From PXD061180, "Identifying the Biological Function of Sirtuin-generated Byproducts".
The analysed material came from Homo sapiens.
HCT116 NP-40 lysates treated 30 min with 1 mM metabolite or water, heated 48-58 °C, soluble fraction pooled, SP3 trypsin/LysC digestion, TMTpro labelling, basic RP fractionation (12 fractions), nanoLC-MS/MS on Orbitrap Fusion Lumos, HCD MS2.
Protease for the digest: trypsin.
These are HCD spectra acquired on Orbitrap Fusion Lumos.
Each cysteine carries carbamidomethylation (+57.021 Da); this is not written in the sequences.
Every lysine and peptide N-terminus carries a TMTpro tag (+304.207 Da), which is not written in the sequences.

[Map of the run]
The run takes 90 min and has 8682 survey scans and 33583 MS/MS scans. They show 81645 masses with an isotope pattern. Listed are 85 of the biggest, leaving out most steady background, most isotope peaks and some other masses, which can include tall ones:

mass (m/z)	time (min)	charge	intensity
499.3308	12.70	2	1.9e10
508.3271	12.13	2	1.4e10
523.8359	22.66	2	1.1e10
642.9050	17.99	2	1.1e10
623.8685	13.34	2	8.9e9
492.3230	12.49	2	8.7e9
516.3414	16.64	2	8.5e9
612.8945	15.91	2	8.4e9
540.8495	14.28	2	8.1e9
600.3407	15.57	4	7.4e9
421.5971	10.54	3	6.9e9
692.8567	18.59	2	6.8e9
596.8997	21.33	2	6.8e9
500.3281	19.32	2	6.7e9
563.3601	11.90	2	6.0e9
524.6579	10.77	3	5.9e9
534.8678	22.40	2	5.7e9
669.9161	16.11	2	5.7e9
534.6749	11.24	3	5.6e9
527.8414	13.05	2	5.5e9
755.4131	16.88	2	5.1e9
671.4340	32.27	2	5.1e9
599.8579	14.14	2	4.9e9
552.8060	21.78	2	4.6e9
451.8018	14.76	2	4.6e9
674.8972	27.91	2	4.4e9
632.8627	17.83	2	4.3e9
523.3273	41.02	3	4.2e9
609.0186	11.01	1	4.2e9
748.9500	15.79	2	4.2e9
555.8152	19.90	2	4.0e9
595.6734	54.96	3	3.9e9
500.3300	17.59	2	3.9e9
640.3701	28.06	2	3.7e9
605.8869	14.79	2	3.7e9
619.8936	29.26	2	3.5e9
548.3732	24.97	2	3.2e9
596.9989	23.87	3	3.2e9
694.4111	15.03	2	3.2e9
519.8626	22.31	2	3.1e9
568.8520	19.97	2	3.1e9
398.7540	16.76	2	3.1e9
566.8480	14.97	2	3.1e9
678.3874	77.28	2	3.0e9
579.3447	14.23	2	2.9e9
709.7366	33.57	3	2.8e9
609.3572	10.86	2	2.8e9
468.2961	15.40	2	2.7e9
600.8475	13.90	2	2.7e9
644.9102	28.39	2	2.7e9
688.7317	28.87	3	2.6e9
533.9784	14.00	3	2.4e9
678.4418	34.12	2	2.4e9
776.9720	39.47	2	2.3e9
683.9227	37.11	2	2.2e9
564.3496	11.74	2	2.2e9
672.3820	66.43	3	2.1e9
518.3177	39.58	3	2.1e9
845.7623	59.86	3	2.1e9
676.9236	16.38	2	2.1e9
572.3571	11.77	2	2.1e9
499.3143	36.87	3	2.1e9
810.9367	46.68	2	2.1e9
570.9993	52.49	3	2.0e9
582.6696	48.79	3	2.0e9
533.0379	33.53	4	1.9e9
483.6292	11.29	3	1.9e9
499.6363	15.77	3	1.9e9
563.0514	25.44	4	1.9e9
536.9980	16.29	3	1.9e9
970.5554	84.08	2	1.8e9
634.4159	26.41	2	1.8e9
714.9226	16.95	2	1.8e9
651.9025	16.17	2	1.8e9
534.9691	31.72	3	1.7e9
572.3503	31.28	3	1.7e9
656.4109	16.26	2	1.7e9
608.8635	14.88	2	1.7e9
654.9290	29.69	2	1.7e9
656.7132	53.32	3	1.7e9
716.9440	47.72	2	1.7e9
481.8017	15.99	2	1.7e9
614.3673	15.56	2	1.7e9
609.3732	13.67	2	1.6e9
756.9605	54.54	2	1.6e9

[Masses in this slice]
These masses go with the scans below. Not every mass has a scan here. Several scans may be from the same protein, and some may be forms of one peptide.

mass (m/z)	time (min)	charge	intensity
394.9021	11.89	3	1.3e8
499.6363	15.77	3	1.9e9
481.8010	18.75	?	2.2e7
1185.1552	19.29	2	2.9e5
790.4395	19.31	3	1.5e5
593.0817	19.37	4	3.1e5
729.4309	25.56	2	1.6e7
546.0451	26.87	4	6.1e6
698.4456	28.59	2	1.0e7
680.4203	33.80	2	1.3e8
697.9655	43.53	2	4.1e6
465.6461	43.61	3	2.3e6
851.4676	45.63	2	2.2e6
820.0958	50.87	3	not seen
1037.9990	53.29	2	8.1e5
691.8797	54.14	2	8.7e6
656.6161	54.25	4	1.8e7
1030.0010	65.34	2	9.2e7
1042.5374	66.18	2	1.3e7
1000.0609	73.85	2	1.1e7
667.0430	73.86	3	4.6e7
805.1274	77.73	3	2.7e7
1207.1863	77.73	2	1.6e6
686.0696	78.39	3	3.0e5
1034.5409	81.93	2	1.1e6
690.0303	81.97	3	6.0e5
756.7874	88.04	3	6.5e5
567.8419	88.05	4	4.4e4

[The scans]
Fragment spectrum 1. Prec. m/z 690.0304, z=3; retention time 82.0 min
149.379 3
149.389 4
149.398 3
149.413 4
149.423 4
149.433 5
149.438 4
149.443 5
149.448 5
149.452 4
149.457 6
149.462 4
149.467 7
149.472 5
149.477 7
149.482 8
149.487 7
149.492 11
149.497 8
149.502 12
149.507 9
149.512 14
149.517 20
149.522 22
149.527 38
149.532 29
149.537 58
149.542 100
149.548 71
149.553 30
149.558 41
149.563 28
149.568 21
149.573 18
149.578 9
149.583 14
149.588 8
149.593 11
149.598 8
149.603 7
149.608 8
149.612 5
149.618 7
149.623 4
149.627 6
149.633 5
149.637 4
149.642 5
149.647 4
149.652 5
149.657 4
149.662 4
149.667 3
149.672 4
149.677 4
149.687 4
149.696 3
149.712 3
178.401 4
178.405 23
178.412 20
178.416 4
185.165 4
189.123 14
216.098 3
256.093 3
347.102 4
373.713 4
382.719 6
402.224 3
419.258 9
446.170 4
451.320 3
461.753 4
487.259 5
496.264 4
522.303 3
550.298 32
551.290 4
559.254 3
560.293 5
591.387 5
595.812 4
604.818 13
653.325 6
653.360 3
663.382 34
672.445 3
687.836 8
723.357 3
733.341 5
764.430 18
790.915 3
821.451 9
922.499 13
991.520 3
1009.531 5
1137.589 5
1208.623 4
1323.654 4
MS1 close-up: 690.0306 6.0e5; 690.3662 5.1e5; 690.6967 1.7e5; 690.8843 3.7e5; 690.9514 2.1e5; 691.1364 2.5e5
Annotation:
663.38,b3
550.30,b2
764.43,b4
189.12,y2
922.50,b6
821.45,b5
419.26,b1
1009.53,b7
1137.59,b8
1323.65,b10
1208.62,b9
991.52,b7-H2O
522.30,a2
Matches:
* NMITGTSQADCAVLIVA 90%
Protein: Elongation factor 1-alpha 1 (EEF1A1, P68104) (or a close relative)

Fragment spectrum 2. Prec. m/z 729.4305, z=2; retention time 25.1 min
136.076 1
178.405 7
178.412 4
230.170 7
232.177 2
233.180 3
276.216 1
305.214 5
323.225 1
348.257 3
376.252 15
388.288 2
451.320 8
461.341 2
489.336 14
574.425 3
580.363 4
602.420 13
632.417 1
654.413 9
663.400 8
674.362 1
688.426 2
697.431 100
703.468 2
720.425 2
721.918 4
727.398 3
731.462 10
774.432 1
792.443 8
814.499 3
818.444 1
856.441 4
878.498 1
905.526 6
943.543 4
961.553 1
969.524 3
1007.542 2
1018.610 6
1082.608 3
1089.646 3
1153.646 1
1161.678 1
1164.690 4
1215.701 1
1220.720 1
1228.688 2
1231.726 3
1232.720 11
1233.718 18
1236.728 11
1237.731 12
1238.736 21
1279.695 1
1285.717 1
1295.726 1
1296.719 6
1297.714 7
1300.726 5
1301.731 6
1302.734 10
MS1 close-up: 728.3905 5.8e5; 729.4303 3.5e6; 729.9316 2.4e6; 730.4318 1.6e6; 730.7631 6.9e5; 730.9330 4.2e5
Annotation:
697.43,precursor-CH4SO^2
376.25,b1
489.34,b2
602.42,b3
731.46,b4
792.44,y4-CH4SO
663.40,y3-CH4SO
451.32,y1
905.53,y5-CH4SO
1018.61,y6-CH4SO
305.21,intact tag
943.54,b6-CH4SO
856.44,y4
580.36,y2
1082.61,y6
348.26,a1
814.50,b5-CH4SO
574.43,a3
727.40,y3
969.52,y5
1007.54,b6
703.47,a4
461.34,a2
720.43,precursor-H2O^2
878.50,b5
Matches:
* ALIEM[+15.9949]EK 99%
Protein: Non-POU domain-containing octamer-binding protein (NONO, Q15233)

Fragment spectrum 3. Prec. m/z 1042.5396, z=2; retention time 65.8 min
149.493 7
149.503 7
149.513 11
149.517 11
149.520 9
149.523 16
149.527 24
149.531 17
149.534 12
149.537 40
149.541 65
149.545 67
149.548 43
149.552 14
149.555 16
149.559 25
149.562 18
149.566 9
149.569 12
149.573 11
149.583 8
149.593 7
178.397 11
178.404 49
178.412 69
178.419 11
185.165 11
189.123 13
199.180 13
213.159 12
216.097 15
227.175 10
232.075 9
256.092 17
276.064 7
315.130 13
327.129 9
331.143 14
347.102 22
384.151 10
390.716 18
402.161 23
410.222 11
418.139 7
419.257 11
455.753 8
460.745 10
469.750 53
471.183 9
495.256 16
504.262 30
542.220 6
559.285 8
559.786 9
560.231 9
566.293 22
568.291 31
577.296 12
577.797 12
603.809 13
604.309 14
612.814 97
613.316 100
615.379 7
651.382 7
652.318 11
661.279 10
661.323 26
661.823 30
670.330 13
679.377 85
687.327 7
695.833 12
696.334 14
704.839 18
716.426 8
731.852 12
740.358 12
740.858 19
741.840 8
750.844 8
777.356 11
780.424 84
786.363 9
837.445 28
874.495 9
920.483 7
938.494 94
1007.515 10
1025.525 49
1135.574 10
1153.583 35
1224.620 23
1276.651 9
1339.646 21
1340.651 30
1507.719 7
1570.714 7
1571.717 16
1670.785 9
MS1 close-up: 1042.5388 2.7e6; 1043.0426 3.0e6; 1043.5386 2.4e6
Compared with scan 1, this peptide measures about 16.00 Da heavier. Shared peaks include scan 1's b1 and y2. Moved by the same mass: that scan's b2 to 566.29, b3 to 679.38, b4 to 780.42, b5 to 837.45, b6 to 938.49.
Annotation:
938.49,b6
679.38,b3
780.42,b4
1025.53,b7
1153.58,b8
1340.65,b10 M+1
837.45,b5
1224.62,b9
402.16,int(SQAD)
347.10,int(ADC)
566.29,b2
1339.65,b10
331.14,int(CAV)
315.13,int(QAD)
189.12,y2
419.26,b1
1135.57,b8-H2O
1007.52,b7-H2O
874.50,b6-CH4SO
716.43,b4-CH4SO
1570.71,b12
920.48,b6-H2O
651.38,a3
615.38,b3-CH4SO
418.14,int(ADCA)
Matches:
* NM[+15.9949]ITGTSQADCAVLIVA 99%
Protein: Elongation factor 1-alpha 1 (EEF1A1, P68104) (or a close relative)

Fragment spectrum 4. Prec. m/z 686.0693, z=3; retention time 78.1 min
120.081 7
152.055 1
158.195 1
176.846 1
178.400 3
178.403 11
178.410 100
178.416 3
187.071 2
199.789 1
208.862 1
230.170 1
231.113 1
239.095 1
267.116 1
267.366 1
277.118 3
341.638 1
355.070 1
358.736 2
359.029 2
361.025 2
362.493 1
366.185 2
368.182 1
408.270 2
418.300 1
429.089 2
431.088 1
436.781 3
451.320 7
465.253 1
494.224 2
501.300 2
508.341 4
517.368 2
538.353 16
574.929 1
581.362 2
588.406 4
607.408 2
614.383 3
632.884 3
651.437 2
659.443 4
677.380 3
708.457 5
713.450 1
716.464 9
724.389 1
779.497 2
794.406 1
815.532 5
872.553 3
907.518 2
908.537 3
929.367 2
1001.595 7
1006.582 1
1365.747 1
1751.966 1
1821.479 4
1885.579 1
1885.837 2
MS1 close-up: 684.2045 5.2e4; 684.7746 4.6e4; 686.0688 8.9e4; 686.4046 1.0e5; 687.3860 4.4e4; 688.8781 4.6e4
Annotation:
538.35,y2
716.46,b5
451.32,y1
120.08,imm. F
1001.60,b8
815.53,b6
708.46,y4
588.41,b3
659.44,b4
872.55,b7
908.54,y6
517.37,b2
651.44,y3
779.50,y5
418.30,b1
Matches:
* IVAAGVGEFEAGISK 99%
Protein: Elongation factor 1-alpha 1 (EEF1A1, P68104) (or a close relative)

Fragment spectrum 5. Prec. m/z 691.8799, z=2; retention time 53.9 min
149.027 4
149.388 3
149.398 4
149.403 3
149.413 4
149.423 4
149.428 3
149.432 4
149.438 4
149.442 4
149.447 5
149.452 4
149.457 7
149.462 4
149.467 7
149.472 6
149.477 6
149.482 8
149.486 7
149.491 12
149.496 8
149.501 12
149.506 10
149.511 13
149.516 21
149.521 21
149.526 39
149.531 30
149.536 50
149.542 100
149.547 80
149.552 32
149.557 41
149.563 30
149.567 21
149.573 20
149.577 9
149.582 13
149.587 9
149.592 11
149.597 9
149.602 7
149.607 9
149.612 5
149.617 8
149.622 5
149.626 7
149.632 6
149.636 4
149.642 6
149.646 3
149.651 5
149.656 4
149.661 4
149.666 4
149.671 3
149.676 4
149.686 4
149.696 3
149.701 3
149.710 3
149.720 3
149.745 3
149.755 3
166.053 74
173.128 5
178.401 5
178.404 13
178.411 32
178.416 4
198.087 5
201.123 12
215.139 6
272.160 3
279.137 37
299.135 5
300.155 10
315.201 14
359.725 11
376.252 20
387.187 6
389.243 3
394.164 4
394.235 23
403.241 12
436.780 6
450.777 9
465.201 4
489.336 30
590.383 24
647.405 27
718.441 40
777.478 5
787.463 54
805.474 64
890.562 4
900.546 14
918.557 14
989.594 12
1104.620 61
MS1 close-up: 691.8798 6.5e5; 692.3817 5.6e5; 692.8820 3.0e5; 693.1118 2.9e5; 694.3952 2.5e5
Annotation:
166.05,y1
805.47,b6
1104.62,b9
787.46,b6-H2O
718.44,b5
279.14,y2
489.34,b2
647.41,b4
590.38,b3
376.25,b1
918.56,b7
900.55,b7-H2O
989.59,b8
300.16,int(LAD)
215.14,y2-CH4SO
387.19,int(SLAD)
777.48,a6
394.16,y3
890.56,a7
465.20,y4
272.16,int(ITG)
Matches:
* AITGASLADIM[+15.9949] 99%
Protein: Large ribosomal subunit protein eL24 (RPL24, P83731)

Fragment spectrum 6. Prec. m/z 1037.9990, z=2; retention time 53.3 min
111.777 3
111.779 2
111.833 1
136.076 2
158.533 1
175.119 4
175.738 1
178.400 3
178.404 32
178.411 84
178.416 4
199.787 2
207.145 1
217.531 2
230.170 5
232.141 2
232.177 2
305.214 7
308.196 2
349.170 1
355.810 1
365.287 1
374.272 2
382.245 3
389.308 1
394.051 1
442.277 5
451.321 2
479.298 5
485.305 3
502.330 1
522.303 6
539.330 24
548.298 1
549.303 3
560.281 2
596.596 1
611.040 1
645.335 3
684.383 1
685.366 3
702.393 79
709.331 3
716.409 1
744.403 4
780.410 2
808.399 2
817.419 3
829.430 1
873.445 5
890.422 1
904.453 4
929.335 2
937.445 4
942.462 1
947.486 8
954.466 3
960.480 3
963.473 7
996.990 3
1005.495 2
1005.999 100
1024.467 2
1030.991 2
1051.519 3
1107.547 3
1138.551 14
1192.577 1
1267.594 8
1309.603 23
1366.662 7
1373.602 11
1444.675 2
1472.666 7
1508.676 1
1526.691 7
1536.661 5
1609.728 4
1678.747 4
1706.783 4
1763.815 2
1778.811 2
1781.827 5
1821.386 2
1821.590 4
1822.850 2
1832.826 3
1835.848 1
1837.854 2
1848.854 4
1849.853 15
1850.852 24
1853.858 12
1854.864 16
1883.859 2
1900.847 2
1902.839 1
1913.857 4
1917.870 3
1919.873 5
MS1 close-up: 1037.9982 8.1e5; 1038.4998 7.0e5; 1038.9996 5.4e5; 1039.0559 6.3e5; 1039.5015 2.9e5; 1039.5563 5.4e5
Annotation:
1006.00,precursor-CH4SO^2
702.39,y6
539.33,y5
1309.60,b9-CH4SO
1138.55,y10
1373.60,b9
1267.59,y11
1526.69,y13
1366.66,y12
305.21,intact tag
1472.67,b10-CH4SO
522.30,y5-NH3
873.45,b5-CH4SO
442.28,y4
1536.66,b10
937.45,b5
175.12,y1
904.45,y8
744.40,b4-CH4SO
1609.73,y14-CH4SO
485.31,b2-CH4SO
817.42,y7
960.48,b6-CH4SO
1051.52,y9
549.30,b2
645.34,b3-CH4SO
685.37,y6-NH3
709.33,b3
1107.55,b7-CH4SO
232.14,y2
374.27,a1
808.40,b4
780.41,a4
308.20,int(PPL)
1024.47,b6
136.08,imm. Y
1508.68,y13-H2O
Matches:
* PM[+15.9949]CVESFSDYPPLGR 98%
Protein: Elongation factor 1-alpha 1 (EEF1A1, P68104) (or a close relative)

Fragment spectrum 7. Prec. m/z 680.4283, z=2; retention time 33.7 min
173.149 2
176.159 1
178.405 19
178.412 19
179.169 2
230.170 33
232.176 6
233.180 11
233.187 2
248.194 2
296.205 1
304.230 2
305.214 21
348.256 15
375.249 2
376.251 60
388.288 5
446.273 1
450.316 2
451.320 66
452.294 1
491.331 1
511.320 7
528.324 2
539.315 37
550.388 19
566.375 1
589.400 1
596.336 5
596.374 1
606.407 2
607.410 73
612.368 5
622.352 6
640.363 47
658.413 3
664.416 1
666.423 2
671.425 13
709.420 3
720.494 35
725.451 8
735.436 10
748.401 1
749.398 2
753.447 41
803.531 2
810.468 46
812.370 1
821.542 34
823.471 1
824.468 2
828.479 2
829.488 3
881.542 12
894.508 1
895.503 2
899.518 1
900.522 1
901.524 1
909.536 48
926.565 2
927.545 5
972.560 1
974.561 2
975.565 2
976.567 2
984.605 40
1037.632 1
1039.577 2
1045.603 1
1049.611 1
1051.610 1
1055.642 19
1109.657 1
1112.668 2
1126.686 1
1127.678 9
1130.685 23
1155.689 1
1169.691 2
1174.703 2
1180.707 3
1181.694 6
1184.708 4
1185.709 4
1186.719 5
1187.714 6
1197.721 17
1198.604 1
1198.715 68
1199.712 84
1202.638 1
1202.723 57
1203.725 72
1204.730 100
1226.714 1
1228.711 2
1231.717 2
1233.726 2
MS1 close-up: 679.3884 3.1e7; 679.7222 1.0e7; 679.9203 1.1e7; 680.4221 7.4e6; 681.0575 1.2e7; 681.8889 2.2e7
Annotation:
607.41,y3
451.32,y1
376.25,b1
909.54,b6
640.36,b3
810.47,b5
753.45,b4
984.61,y6
539.32,b2
720.49,y4
821.54,y5
305.21,intact tag
550.39,y2
348.26,a1
671.43,precursor-H2O^2
881.54,a6
735.44,b4-H2O
725.45,a4
511.32,a2
622.35,b3-H2O
612.37,a3
803.53,y5-H2O
589.40,y3-H2O
Matches:
* AYTLGVK 99%
Protein: Elongation factor 1-alpha 1 (EEF1A1, P68104) (or a close relative)

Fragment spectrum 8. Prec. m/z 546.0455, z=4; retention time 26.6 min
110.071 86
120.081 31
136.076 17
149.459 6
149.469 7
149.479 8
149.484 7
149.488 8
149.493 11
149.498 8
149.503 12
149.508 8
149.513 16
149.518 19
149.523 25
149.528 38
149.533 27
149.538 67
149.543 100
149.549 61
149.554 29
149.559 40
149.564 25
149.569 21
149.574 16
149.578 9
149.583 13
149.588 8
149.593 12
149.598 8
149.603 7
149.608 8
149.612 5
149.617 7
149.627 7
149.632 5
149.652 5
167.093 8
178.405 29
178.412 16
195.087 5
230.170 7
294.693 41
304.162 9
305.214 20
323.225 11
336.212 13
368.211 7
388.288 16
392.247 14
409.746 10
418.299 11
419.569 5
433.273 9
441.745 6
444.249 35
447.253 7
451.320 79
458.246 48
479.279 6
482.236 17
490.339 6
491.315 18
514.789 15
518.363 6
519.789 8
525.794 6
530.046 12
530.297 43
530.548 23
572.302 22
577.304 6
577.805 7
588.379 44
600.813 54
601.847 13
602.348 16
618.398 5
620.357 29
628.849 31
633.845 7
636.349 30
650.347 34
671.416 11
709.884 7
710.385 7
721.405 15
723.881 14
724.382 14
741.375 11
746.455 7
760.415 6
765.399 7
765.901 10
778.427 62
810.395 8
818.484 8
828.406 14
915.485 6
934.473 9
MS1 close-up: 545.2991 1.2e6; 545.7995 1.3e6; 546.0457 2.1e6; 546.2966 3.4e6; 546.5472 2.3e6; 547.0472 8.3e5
Annotation:
110.07,imm. H
451.32,y1
778.43,b5
600.81,b9^2
458.25,b6^2
588.38,y2
294.69,y2^2
650.35,b10^2
120.08,imm. F
620.36,b3
572.30,b8^2
305.21,intact tag
491.32,b2
602.35,b3-H2O
721.41,b4
514.79,b7^2
724.38,b11^2 M+1
392.25,b1
723.88,b11^2
601.85,y8-CH4SO^2
336.21,y3-CH4SO^2
530.05,precursor-CH4SO^4
671.42,y3-CH4SO
409.75,y4-CH4SO^2
519.79,y6^2
818.48,y4-CH4SO
368.21,y3^2
633.85,y8^2
577.81,y7^2 M+1
760.42,b5-H2O
441.75,y4^2
577.30,y7^2
915.49,b6
Matches:
* SVETGHLDGVFM[+15.9949]HK 99%
Protein: Isoform 6 of Mitogen-activated protein kinase kinase kinase kinase 4 (MAP4K4, O95819-6) (or a close relative)

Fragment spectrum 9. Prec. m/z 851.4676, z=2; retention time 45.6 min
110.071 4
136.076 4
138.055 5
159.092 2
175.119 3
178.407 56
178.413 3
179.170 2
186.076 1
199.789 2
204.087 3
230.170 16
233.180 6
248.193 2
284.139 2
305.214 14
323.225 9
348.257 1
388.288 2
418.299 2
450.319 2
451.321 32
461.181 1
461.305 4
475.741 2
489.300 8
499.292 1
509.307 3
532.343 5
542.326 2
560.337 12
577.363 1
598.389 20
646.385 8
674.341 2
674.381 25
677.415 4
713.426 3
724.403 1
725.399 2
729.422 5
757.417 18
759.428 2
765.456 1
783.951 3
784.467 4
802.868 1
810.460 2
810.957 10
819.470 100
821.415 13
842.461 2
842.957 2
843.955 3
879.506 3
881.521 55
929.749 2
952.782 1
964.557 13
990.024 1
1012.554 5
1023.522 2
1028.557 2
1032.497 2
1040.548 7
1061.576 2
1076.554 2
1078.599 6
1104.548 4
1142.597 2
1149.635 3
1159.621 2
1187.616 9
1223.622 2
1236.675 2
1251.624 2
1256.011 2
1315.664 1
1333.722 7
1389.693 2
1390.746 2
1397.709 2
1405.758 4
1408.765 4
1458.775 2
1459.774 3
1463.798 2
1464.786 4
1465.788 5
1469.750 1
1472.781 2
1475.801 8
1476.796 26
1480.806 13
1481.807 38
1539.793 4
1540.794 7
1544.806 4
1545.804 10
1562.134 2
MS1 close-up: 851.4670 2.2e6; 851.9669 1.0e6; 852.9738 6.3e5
Annotation:
819.47,precursor-CH4SO^2
881.52,y4
451.32,y1
674.38,b4
598.39,y2
757.42,b5-CH4SO
305.21,intact tag
821.42,b5
964.56,y5-CH4SO
560.34,b3
1187.62,b8-CH4SO
489.30,b2
646.39,a4
1040.55,b7-CH4SO
1078.60,y6-CH4SO
532.34,a3
1104.55,b7
784.47,y3
461.31,a2
1149.64,y7-CH4SO
1223.62,a8
1142.60,y6
842.96,precursor-NH3^2
1236.68,y8-CH4SO
159.09,imm. W
1076.55,a7
1251.62,b8
842.46,precursor-H2O^2
542.33,b3-H2O
1028.56,y5
Matches:
* PSANM[+15.9949]PWFK 99%
Protein: Elongation factor 1-alpha 1 (EEF1A1, P68104) (or a close relative)

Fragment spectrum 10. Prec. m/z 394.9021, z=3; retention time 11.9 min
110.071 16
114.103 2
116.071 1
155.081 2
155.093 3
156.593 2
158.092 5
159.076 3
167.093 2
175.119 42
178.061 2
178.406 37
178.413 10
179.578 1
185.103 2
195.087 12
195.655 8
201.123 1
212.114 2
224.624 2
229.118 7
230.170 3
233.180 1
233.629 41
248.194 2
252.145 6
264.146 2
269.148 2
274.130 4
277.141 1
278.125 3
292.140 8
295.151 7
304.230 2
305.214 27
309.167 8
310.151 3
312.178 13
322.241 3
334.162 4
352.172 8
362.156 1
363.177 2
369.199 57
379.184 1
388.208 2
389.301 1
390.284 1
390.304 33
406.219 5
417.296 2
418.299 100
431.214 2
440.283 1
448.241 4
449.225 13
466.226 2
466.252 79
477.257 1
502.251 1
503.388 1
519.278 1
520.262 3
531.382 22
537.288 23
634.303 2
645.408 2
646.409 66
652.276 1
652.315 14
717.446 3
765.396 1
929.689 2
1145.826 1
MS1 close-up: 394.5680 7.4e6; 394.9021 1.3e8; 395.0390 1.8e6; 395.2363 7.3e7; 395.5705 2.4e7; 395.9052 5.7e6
Annotation:
418.30,b1
466.25,y4
646.41,b3
369.20,y3
175.12,y1
233.63,y4^2
390.30,a1
305.21,intact tag
537.29,y5
531.38,b2
110.07,imm. H
652.32,y6
449.23,y4-NH3
312.18,y2
195.09,int(GH)
352.17,y3-NH3
292.14,int(PGH)
295.15,y2-NH3
229.12,int(ID)
158.09,y1-NH3
448.24,y4-H2O
717.45,b4
520.26,y5-NH3
155.08,int(PG)
363.18,int(APGH)
269.15,y5^2
167.09,int(GH-CO)
156.59,y2^2
634.30,y6-H2O
185.10,y3^2
503.39,a2
765.40,y7
201.12,int(ID-CO)
Matches:
* IIDAPGHR 99%
Protein: Elongation factor 1-alpha 1 (EEF1A1, P68104) (or a close relative)

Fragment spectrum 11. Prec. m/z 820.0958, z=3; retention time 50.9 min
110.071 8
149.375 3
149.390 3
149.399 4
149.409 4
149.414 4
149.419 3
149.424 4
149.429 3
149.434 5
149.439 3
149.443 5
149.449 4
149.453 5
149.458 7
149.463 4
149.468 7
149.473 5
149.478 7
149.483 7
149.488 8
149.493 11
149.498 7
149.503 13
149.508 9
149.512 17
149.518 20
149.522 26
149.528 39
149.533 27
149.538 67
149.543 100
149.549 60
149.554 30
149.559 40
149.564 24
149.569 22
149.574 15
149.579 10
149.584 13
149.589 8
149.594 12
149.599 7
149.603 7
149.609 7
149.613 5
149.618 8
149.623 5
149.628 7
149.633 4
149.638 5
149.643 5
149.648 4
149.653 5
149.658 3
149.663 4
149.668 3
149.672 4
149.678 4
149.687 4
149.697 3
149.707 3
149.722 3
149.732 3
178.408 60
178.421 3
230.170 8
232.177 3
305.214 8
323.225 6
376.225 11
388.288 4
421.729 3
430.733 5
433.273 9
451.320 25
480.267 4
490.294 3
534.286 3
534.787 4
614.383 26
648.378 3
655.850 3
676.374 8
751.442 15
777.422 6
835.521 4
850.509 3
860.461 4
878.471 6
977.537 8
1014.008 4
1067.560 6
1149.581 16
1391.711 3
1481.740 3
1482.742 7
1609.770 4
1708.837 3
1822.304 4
Annotation:
614.38,y2
451.32,y1
1149.58,b8
751.44,y3
376.23,y3^2
433.27,b1
110.07,imm. H
305.21,intact tag
676.37,b3
977.54,b6
878.47,b5
777.42,b4
1067.56,y6
860.46,b5-H2O
1481.74,y10
850.51,y4
1391.71,b10
648.38,a3
490.29,b2
534.29,y6^2
Matches:
* QGWTTVGDLEGCVHYK 99%
Protein: Isoform 6 of Mitogen-activated protein kinase kinase kinase kinase 4 (MAP4K4, O95819-6) (or a close relative)

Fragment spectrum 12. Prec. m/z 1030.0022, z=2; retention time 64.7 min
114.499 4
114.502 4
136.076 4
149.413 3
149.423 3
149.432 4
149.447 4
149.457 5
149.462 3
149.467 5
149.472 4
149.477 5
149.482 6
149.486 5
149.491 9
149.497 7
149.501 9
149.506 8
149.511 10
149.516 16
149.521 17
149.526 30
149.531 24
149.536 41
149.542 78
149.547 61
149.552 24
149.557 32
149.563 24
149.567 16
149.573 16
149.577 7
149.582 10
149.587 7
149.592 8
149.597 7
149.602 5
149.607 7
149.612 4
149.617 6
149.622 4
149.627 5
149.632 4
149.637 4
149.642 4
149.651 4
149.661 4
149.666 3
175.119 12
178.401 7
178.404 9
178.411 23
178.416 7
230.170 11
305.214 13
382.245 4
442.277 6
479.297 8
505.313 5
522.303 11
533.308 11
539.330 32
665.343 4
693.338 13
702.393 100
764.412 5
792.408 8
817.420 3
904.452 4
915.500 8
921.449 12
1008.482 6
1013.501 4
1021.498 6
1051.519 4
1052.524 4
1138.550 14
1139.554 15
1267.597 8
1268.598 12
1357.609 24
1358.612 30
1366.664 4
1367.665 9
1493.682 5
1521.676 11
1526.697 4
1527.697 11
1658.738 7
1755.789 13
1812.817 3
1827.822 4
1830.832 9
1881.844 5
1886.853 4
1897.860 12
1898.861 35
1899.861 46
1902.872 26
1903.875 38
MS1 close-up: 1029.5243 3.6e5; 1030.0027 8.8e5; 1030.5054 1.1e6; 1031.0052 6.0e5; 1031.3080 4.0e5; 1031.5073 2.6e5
Relative to scan 6, the neutral mass is about 15.99 Da lighter. The peaks in common include scan 6's y6, y7, y8, y9, y10, y11, y12 and y13. Moved by the same mass: scan 6's b2 to 533.31, b3 to 693.34, b4 to 792.41, b5 to 921.45, b6 to 1008.48.
Annotation:
702.39,y6
539.33,y5
1358.61,b9 M+1
1357.61,b9
1139.55,y10 M+1
1138.55,y10
305.21,intact tag
693.34,b3
921.45,b5
175.12,y1
522.30,y5-NH3
533.31,b2
792.41,b4
1267.60,y11
1008.48,b6
442.28,y4
505.31,a2
764.41,a4
1526.70,y13
1052.52,y9 M+1
136.08,imm. Y
904.45,y8
1051.52,y9
1366.66,y12
665.34,a3
817.42,y7
Matches:
* PMCVESFSDYPPLGR 99%
Protein: Elongation factor 1-alpha 1 (EEF1A1, P68104) (or a close relative)

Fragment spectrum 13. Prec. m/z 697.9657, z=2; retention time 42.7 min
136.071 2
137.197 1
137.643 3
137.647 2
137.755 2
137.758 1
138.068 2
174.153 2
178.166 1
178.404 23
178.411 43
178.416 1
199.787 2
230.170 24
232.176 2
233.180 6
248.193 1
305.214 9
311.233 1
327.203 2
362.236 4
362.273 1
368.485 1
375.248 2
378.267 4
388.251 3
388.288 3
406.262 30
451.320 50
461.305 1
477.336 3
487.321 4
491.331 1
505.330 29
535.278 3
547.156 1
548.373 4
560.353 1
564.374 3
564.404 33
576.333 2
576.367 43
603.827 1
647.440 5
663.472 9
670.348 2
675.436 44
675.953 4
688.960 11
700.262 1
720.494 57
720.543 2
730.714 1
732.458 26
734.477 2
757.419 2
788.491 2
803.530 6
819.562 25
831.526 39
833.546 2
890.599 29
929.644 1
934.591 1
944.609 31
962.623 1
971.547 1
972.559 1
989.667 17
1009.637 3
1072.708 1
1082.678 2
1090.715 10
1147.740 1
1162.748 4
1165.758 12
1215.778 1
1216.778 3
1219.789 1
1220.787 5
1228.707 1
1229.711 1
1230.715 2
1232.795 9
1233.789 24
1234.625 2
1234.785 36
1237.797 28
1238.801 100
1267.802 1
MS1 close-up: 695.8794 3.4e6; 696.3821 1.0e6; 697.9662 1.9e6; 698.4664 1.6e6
Annotation:
720.49,y4
451.32,y1
675.44,b4
576.37,b3
831.53,b6
564.40,y2
944.61,b7
406.26,b1
890.60,y6
505.33,b2
732.46,b5
819.56,y5
989.67,y7
688.96,precursor-H2O^2
663.47,y3
305.21,intact tag
803.53,a6
647.44,a4
548.37,a3
378.27,a1
487.32,b2-H2O
477.34,a2
327.20,int(VAVG)
Matches:
* TVAVGVIK 99%
Protein: Elongation factor 1-alpha 1 (EEF1A1, P68104) (or a close relative)

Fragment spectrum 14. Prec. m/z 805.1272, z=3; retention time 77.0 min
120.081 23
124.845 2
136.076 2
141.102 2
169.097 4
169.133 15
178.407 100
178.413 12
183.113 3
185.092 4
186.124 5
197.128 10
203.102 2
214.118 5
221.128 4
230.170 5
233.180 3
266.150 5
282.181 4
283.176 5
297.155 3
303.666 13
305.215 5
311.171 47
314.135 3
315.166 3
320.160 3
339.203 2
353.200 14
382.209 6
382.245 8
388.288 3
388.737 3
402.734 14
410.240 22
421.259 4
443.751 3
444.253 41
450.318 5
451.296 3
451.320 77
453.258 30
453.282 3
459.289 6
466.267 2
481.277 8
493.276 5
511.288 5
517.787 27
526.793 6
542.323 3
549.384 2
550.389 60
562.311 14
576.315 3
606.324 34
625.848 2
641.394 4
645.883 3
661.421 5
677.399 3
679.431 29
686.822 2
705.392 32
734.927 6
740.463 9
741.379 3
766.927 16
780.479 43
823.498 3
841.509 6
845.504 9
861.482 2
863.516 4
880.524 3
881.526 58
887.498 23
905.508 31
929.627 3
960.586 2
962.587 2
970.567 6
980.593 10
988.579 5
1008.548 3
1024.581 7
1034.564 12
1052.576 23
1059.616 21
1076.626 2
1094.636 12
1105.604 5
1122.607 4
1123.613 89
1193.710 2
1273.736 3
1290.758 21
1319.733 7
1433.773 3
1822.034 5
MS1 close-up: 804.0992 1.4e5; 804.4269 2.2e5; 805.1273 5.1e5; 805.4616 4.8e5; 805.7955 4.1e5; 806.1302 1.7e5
Annotation:
1123.61,b8
451.32,y1
550.39,y2
881.53,y5
311.17,int(PVN)
780.48,y4
606.32,b3
705.39,b4
905.51,b6
679.43,y3
1052.58,b7
120.08,imm. F
887.50,b6-H2O
410.24,int(PVNV)
1059.62,b8-CH4SO
1290.76,y9
169.13,int(PV-CO)
1094.64,y7
1034.56,b7-H2O
197.13,int(PV)
980.59,y6
740.46,b5-CH4SO
1024.58,a7
1319.73,b10
459.29,b2
382.21,int(APVN)
841.51,b6-CH4SO
214.12,int(VN)
988.58,b7-CH4SO
186.12,int(VN-CO)
661.42,y3-H2O
1105.60,b8-H2O
305.22,intact tag
511.29,int(PVNVT)
185.09,int(TT-H2O)
863.52,y5-H2O
641.39,b4-CH4SO
169.10,int(AP)
645.88,y9^2
297.16,int(NVT-H2O)
315.17,int(NVT)
1273.74,y9-NH3
677.40,a4
542.32,b3-CH4SO
1433.77,b11
320.16,int(TFA)
1193.71,y8
962.59,y6-H2O
203.10,int(TT)
141.10,int(AP-CO)
1076.63,y7-H2O
Matches:
* PGM[+15.9949]VVTFAPVNVTTEVK 98%
Protein: Elongation factor 1-alpha 1 (EEF1A1, P68104) (or a close relative)

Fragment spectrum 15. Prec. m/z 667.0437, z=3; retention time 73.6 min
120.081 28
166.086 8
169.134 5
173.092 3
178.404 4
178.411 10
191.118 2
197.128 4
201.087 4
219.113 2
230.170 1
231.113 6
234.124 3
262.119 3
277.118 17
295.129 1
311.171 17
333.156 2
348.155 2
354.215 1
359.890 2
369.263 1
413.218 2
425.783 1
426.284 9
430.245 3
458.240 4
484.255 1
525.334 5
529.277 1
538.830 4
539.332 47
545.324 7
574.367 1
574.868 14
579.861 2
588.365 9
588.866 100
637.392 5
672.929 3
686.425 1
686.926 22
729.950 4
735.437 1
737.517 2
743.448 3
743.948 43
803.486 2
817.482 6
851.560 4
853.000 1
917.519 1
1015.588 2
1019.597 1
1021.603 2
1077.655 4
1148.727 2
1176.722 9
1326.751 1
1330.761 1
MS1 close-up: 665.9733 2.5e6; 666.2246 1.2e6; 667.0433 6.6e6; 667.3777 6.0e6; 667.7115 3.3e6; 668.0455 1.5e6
Annotation:
588.87,b5^2
539.33,b4^2
743.95,b8^2
120.08,imm. F
686.93,b7^2
311.17,int(PVN)
277.12,y2-H2O
426.28,b2^2
1176.72,b5
166.09,y1
817.48,b9^2
637.39,b6^2
169.13,int(VP-CO)
201.09,int(AE)
458.24,int(PVNF)
1077.66,b4
197.13,int(VP)
851.56,b2
262.12,int(NF)
234.12,int(NF-CO)
173.09,int(AE-CO)
191.12,int(FA-CO)
333.16,int(NFA)
219.11,int(FA)
737.52,b1
579.86,b5-H2O^2
1148.73,a5
348.16,y3-H2O
853.00,b10^2
369.26,b1^2
917.52,b11^2
735.44,b8-NH3^2
529.28,int(PVNFA)
295.13,y2
Matches:
* KNPEVPVNFAEF 99%
Protein: High mobility group protein B3 (HMGB3, O15347)

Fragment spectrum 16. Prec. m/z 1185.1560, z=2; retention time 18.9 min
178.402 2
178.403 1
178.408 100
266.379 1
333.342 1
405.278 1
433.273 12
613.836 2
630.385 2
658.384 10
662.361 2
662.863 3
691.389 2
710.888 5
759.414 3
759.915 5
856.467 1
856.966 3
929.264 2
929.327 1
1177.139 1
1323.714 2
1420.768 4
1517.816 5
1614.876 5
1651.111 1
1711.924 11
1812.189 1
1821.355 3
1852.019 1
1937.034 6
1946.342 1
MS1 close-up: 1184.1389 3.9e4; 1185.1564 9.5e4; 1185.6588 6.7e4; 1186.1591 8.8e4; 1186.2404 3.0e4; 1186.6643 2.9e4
Annotation:
433.27,b1
1711.92,y18
658.38,b3
1937.03,y20
759.92,y16^2 M+1
710.89,y15^2
1614.88,y17
1517.82,y16
1420.77,y15
759.41,y16^2
856.97,y18^2 M+1
662.86,y14^2 M+1
1323.71,y14
613.84,y13^2
691.39,y7
630.39,a3
662.36,y14^2
856.47,y18^2
405.28,a1
Matches:
* QPQPPPPPPPAAAQPPPGAPR 90%
Protein: Striatin-interacting protein 1 (STRIP1, Q5VSL9)

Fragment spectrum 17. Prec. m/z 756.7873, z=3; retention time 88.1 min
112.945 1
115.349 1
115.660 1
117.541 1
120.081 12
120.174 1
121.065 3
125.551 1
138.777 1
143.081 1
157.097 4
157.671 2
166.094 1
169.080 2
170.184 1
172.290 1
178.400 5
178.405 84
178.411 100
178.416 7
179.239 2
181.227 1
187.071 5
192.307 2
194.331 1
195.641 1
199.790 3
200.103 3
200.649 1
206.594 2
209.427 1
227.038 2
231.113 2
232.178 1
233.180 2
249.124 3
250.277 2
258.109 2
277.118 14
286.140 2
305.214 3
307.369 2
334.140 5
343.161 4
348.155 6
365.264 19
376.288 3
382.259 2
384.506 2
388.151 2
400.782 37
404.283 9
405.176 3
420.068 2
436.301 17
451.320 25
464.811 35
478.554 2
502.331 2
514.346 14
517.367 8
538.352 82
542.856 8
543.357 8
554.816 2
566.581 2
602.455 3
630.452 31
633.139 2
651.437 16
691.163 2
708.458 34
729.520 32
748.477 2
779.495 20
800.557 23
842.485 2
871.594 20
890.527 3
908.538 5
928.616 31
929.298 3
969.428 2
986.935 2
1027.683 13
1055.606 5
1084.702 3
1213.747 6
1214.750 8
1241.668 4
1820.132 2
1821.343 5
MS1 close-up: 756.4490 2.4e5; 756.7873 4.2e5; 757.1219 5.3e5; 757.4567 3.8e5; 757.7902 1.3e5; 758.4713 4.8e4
Compared with scan 4, the neutral mass is about 212.15 Da heavier. Recurring here: that scan's y1, y2, y3, y4, y5 and y6. Shifted by that mass: scan 4's b1 to 630.45 (b3 here), b2 to 729.52 (b4 here), b3 to 800.56 (b5 here), b4 to 871.59 (b6 here), b5 to 928.62 (b7 here).
Annotation:
538.35,y2
708.46,y4
729.52,b4
630.45,b3
928.62,b7
451.32,y1
800.56,b5
779.50,y5
871.59,b6
651.44,y3
277.12,int(EF)
1027.68,b8
120.08,imm. F
404.28,b1
517.37,b2
1214.75,b10 M+1
348.16,int(FEA)
1213.75,b10
187.07,int(GE)
1055.61,y7
334.14,int(GEF)
908.54,y6
343.16,int(GVGE)
157.10,int(GV)
1241.67,y9
249.12,int(EF-CO)
890.53,y6-H2O
405.18,int(FEAG)
200.10,int(AAG)
1084.70,b9
376.29,a1
602.46,a3
305.21,intact tag
286.14,int(VGE)
258.11,int(EAG)
143.08,int(AA)
Matches:
* VLIVAAGVGEFEAGISK 99%
Protein: Elongation factor 1-alpha 1 (EEF1A1, P68104) (or a close relative)

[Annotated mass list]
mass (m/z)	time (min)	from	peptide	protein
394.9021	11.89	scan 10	IIDAPGHR	EEF1A1 (or a close relative)
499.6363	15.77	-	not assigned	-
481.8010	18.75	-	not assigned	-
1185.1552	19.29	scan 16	QPQPPPPPPPAAAQPPPGAPR	STRIP1
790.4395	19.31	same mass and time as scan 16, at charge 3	QPQPPPPPPPAAAQPPPGAPR	STRIP1
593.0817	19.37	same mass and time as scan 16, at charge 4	QPQPPPPPPPAAAQPPPGAPR	STRIP1
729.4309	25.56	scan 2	ALIEM[+15.9949]EK	NONO
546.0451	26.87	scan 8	SVETGHLDGVFM[+15.9949]HK	MAP4K4 (or a close relative)
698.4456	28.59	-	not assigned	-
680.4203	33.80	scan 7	AYTLGVK	EEF1A1 (or a close relative)
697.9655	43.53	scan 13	TVAVGVIK	EEF1A1 (or a close relative)
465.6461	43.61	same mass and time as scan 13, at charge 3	TVAVGVIK	EEF1A1 (or a close relative)
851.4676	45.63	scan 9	PSANM[+15.9949]PWFK	EEF1A1 (or a close relative)
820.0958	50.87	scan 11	QGWTTVGDLEGCVHYK	MAP4K4 (or a close relative)
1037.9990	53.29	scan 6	PM[+15.9949]CVESFSDYPPLGR	EEF1A1 (or a close relative)
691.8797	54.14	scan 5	AITGASLADIM[+15.9949]	RPL24
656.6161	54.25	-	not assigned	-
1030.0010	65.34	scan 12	PMCVESFSDYPPLGR	EEF1A1 (or a close relative)
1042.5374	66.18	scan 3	NM[+15.9949]ITGTSQADCAVLIVA	EEF1A1 (or a close relative)
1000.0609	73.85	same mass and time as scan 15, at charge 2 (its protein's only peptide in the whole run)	KNPEVPVNFAEF	HMGB3 (rests on one peptide)
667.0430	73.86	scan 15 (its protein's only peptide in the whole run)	KNPEVPVNFAEF	HMGB3 (rests on one peptide)
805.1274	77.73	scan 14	PGM[+15.9949]VVTFAPVNVTTEVK	EEF1A1 (or a close relative)
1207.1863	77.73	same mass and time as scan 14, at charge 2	PGM[+15.9949]VVTFAPVNVTTEVK	EEF1A1 (or a close relative)
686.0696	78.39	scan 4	IVAAGVGEFEAGISK	EEF1A1 (or a close relative)
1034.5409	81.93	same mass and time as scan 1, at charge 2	NMITGTSQADCAVLIVA	EEF1A1 (or a close relative)
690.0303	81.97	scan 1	NMITGTSQADCAVLIVA	EEF1A1 (or a close relative)
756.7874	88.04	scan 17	VLIVAAGVGEFEAGISK	EEF1A1 (or a close relative)
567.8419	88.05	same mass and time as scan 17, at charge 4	VLIVAAGVGEFEAGISK	EEF1A1 (or a close relative)

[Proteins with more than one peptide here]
- Scans 1, 3, 4, 6, 7, 9, 10, 12, 13, 14 and 17: 9 peptides of Elongation factor 1-alpha 1 (EEF1A1, P68104). These scans cover residues 89-96, 101-129, 140-146, 204-212, 274-290, 409-423 and 432-439 of its 462 residues. Each could also come from a close relative.
- Scans 8 and 11: 2 peptides of Isoform 6 of Mitogen-activated protein kinase kinase kinase kinase 4 (MAP4K4, O95819-6). These scans cover residues 1046-1061 and 1219-1232 of its 1273 residues. Each could also come from a close relative.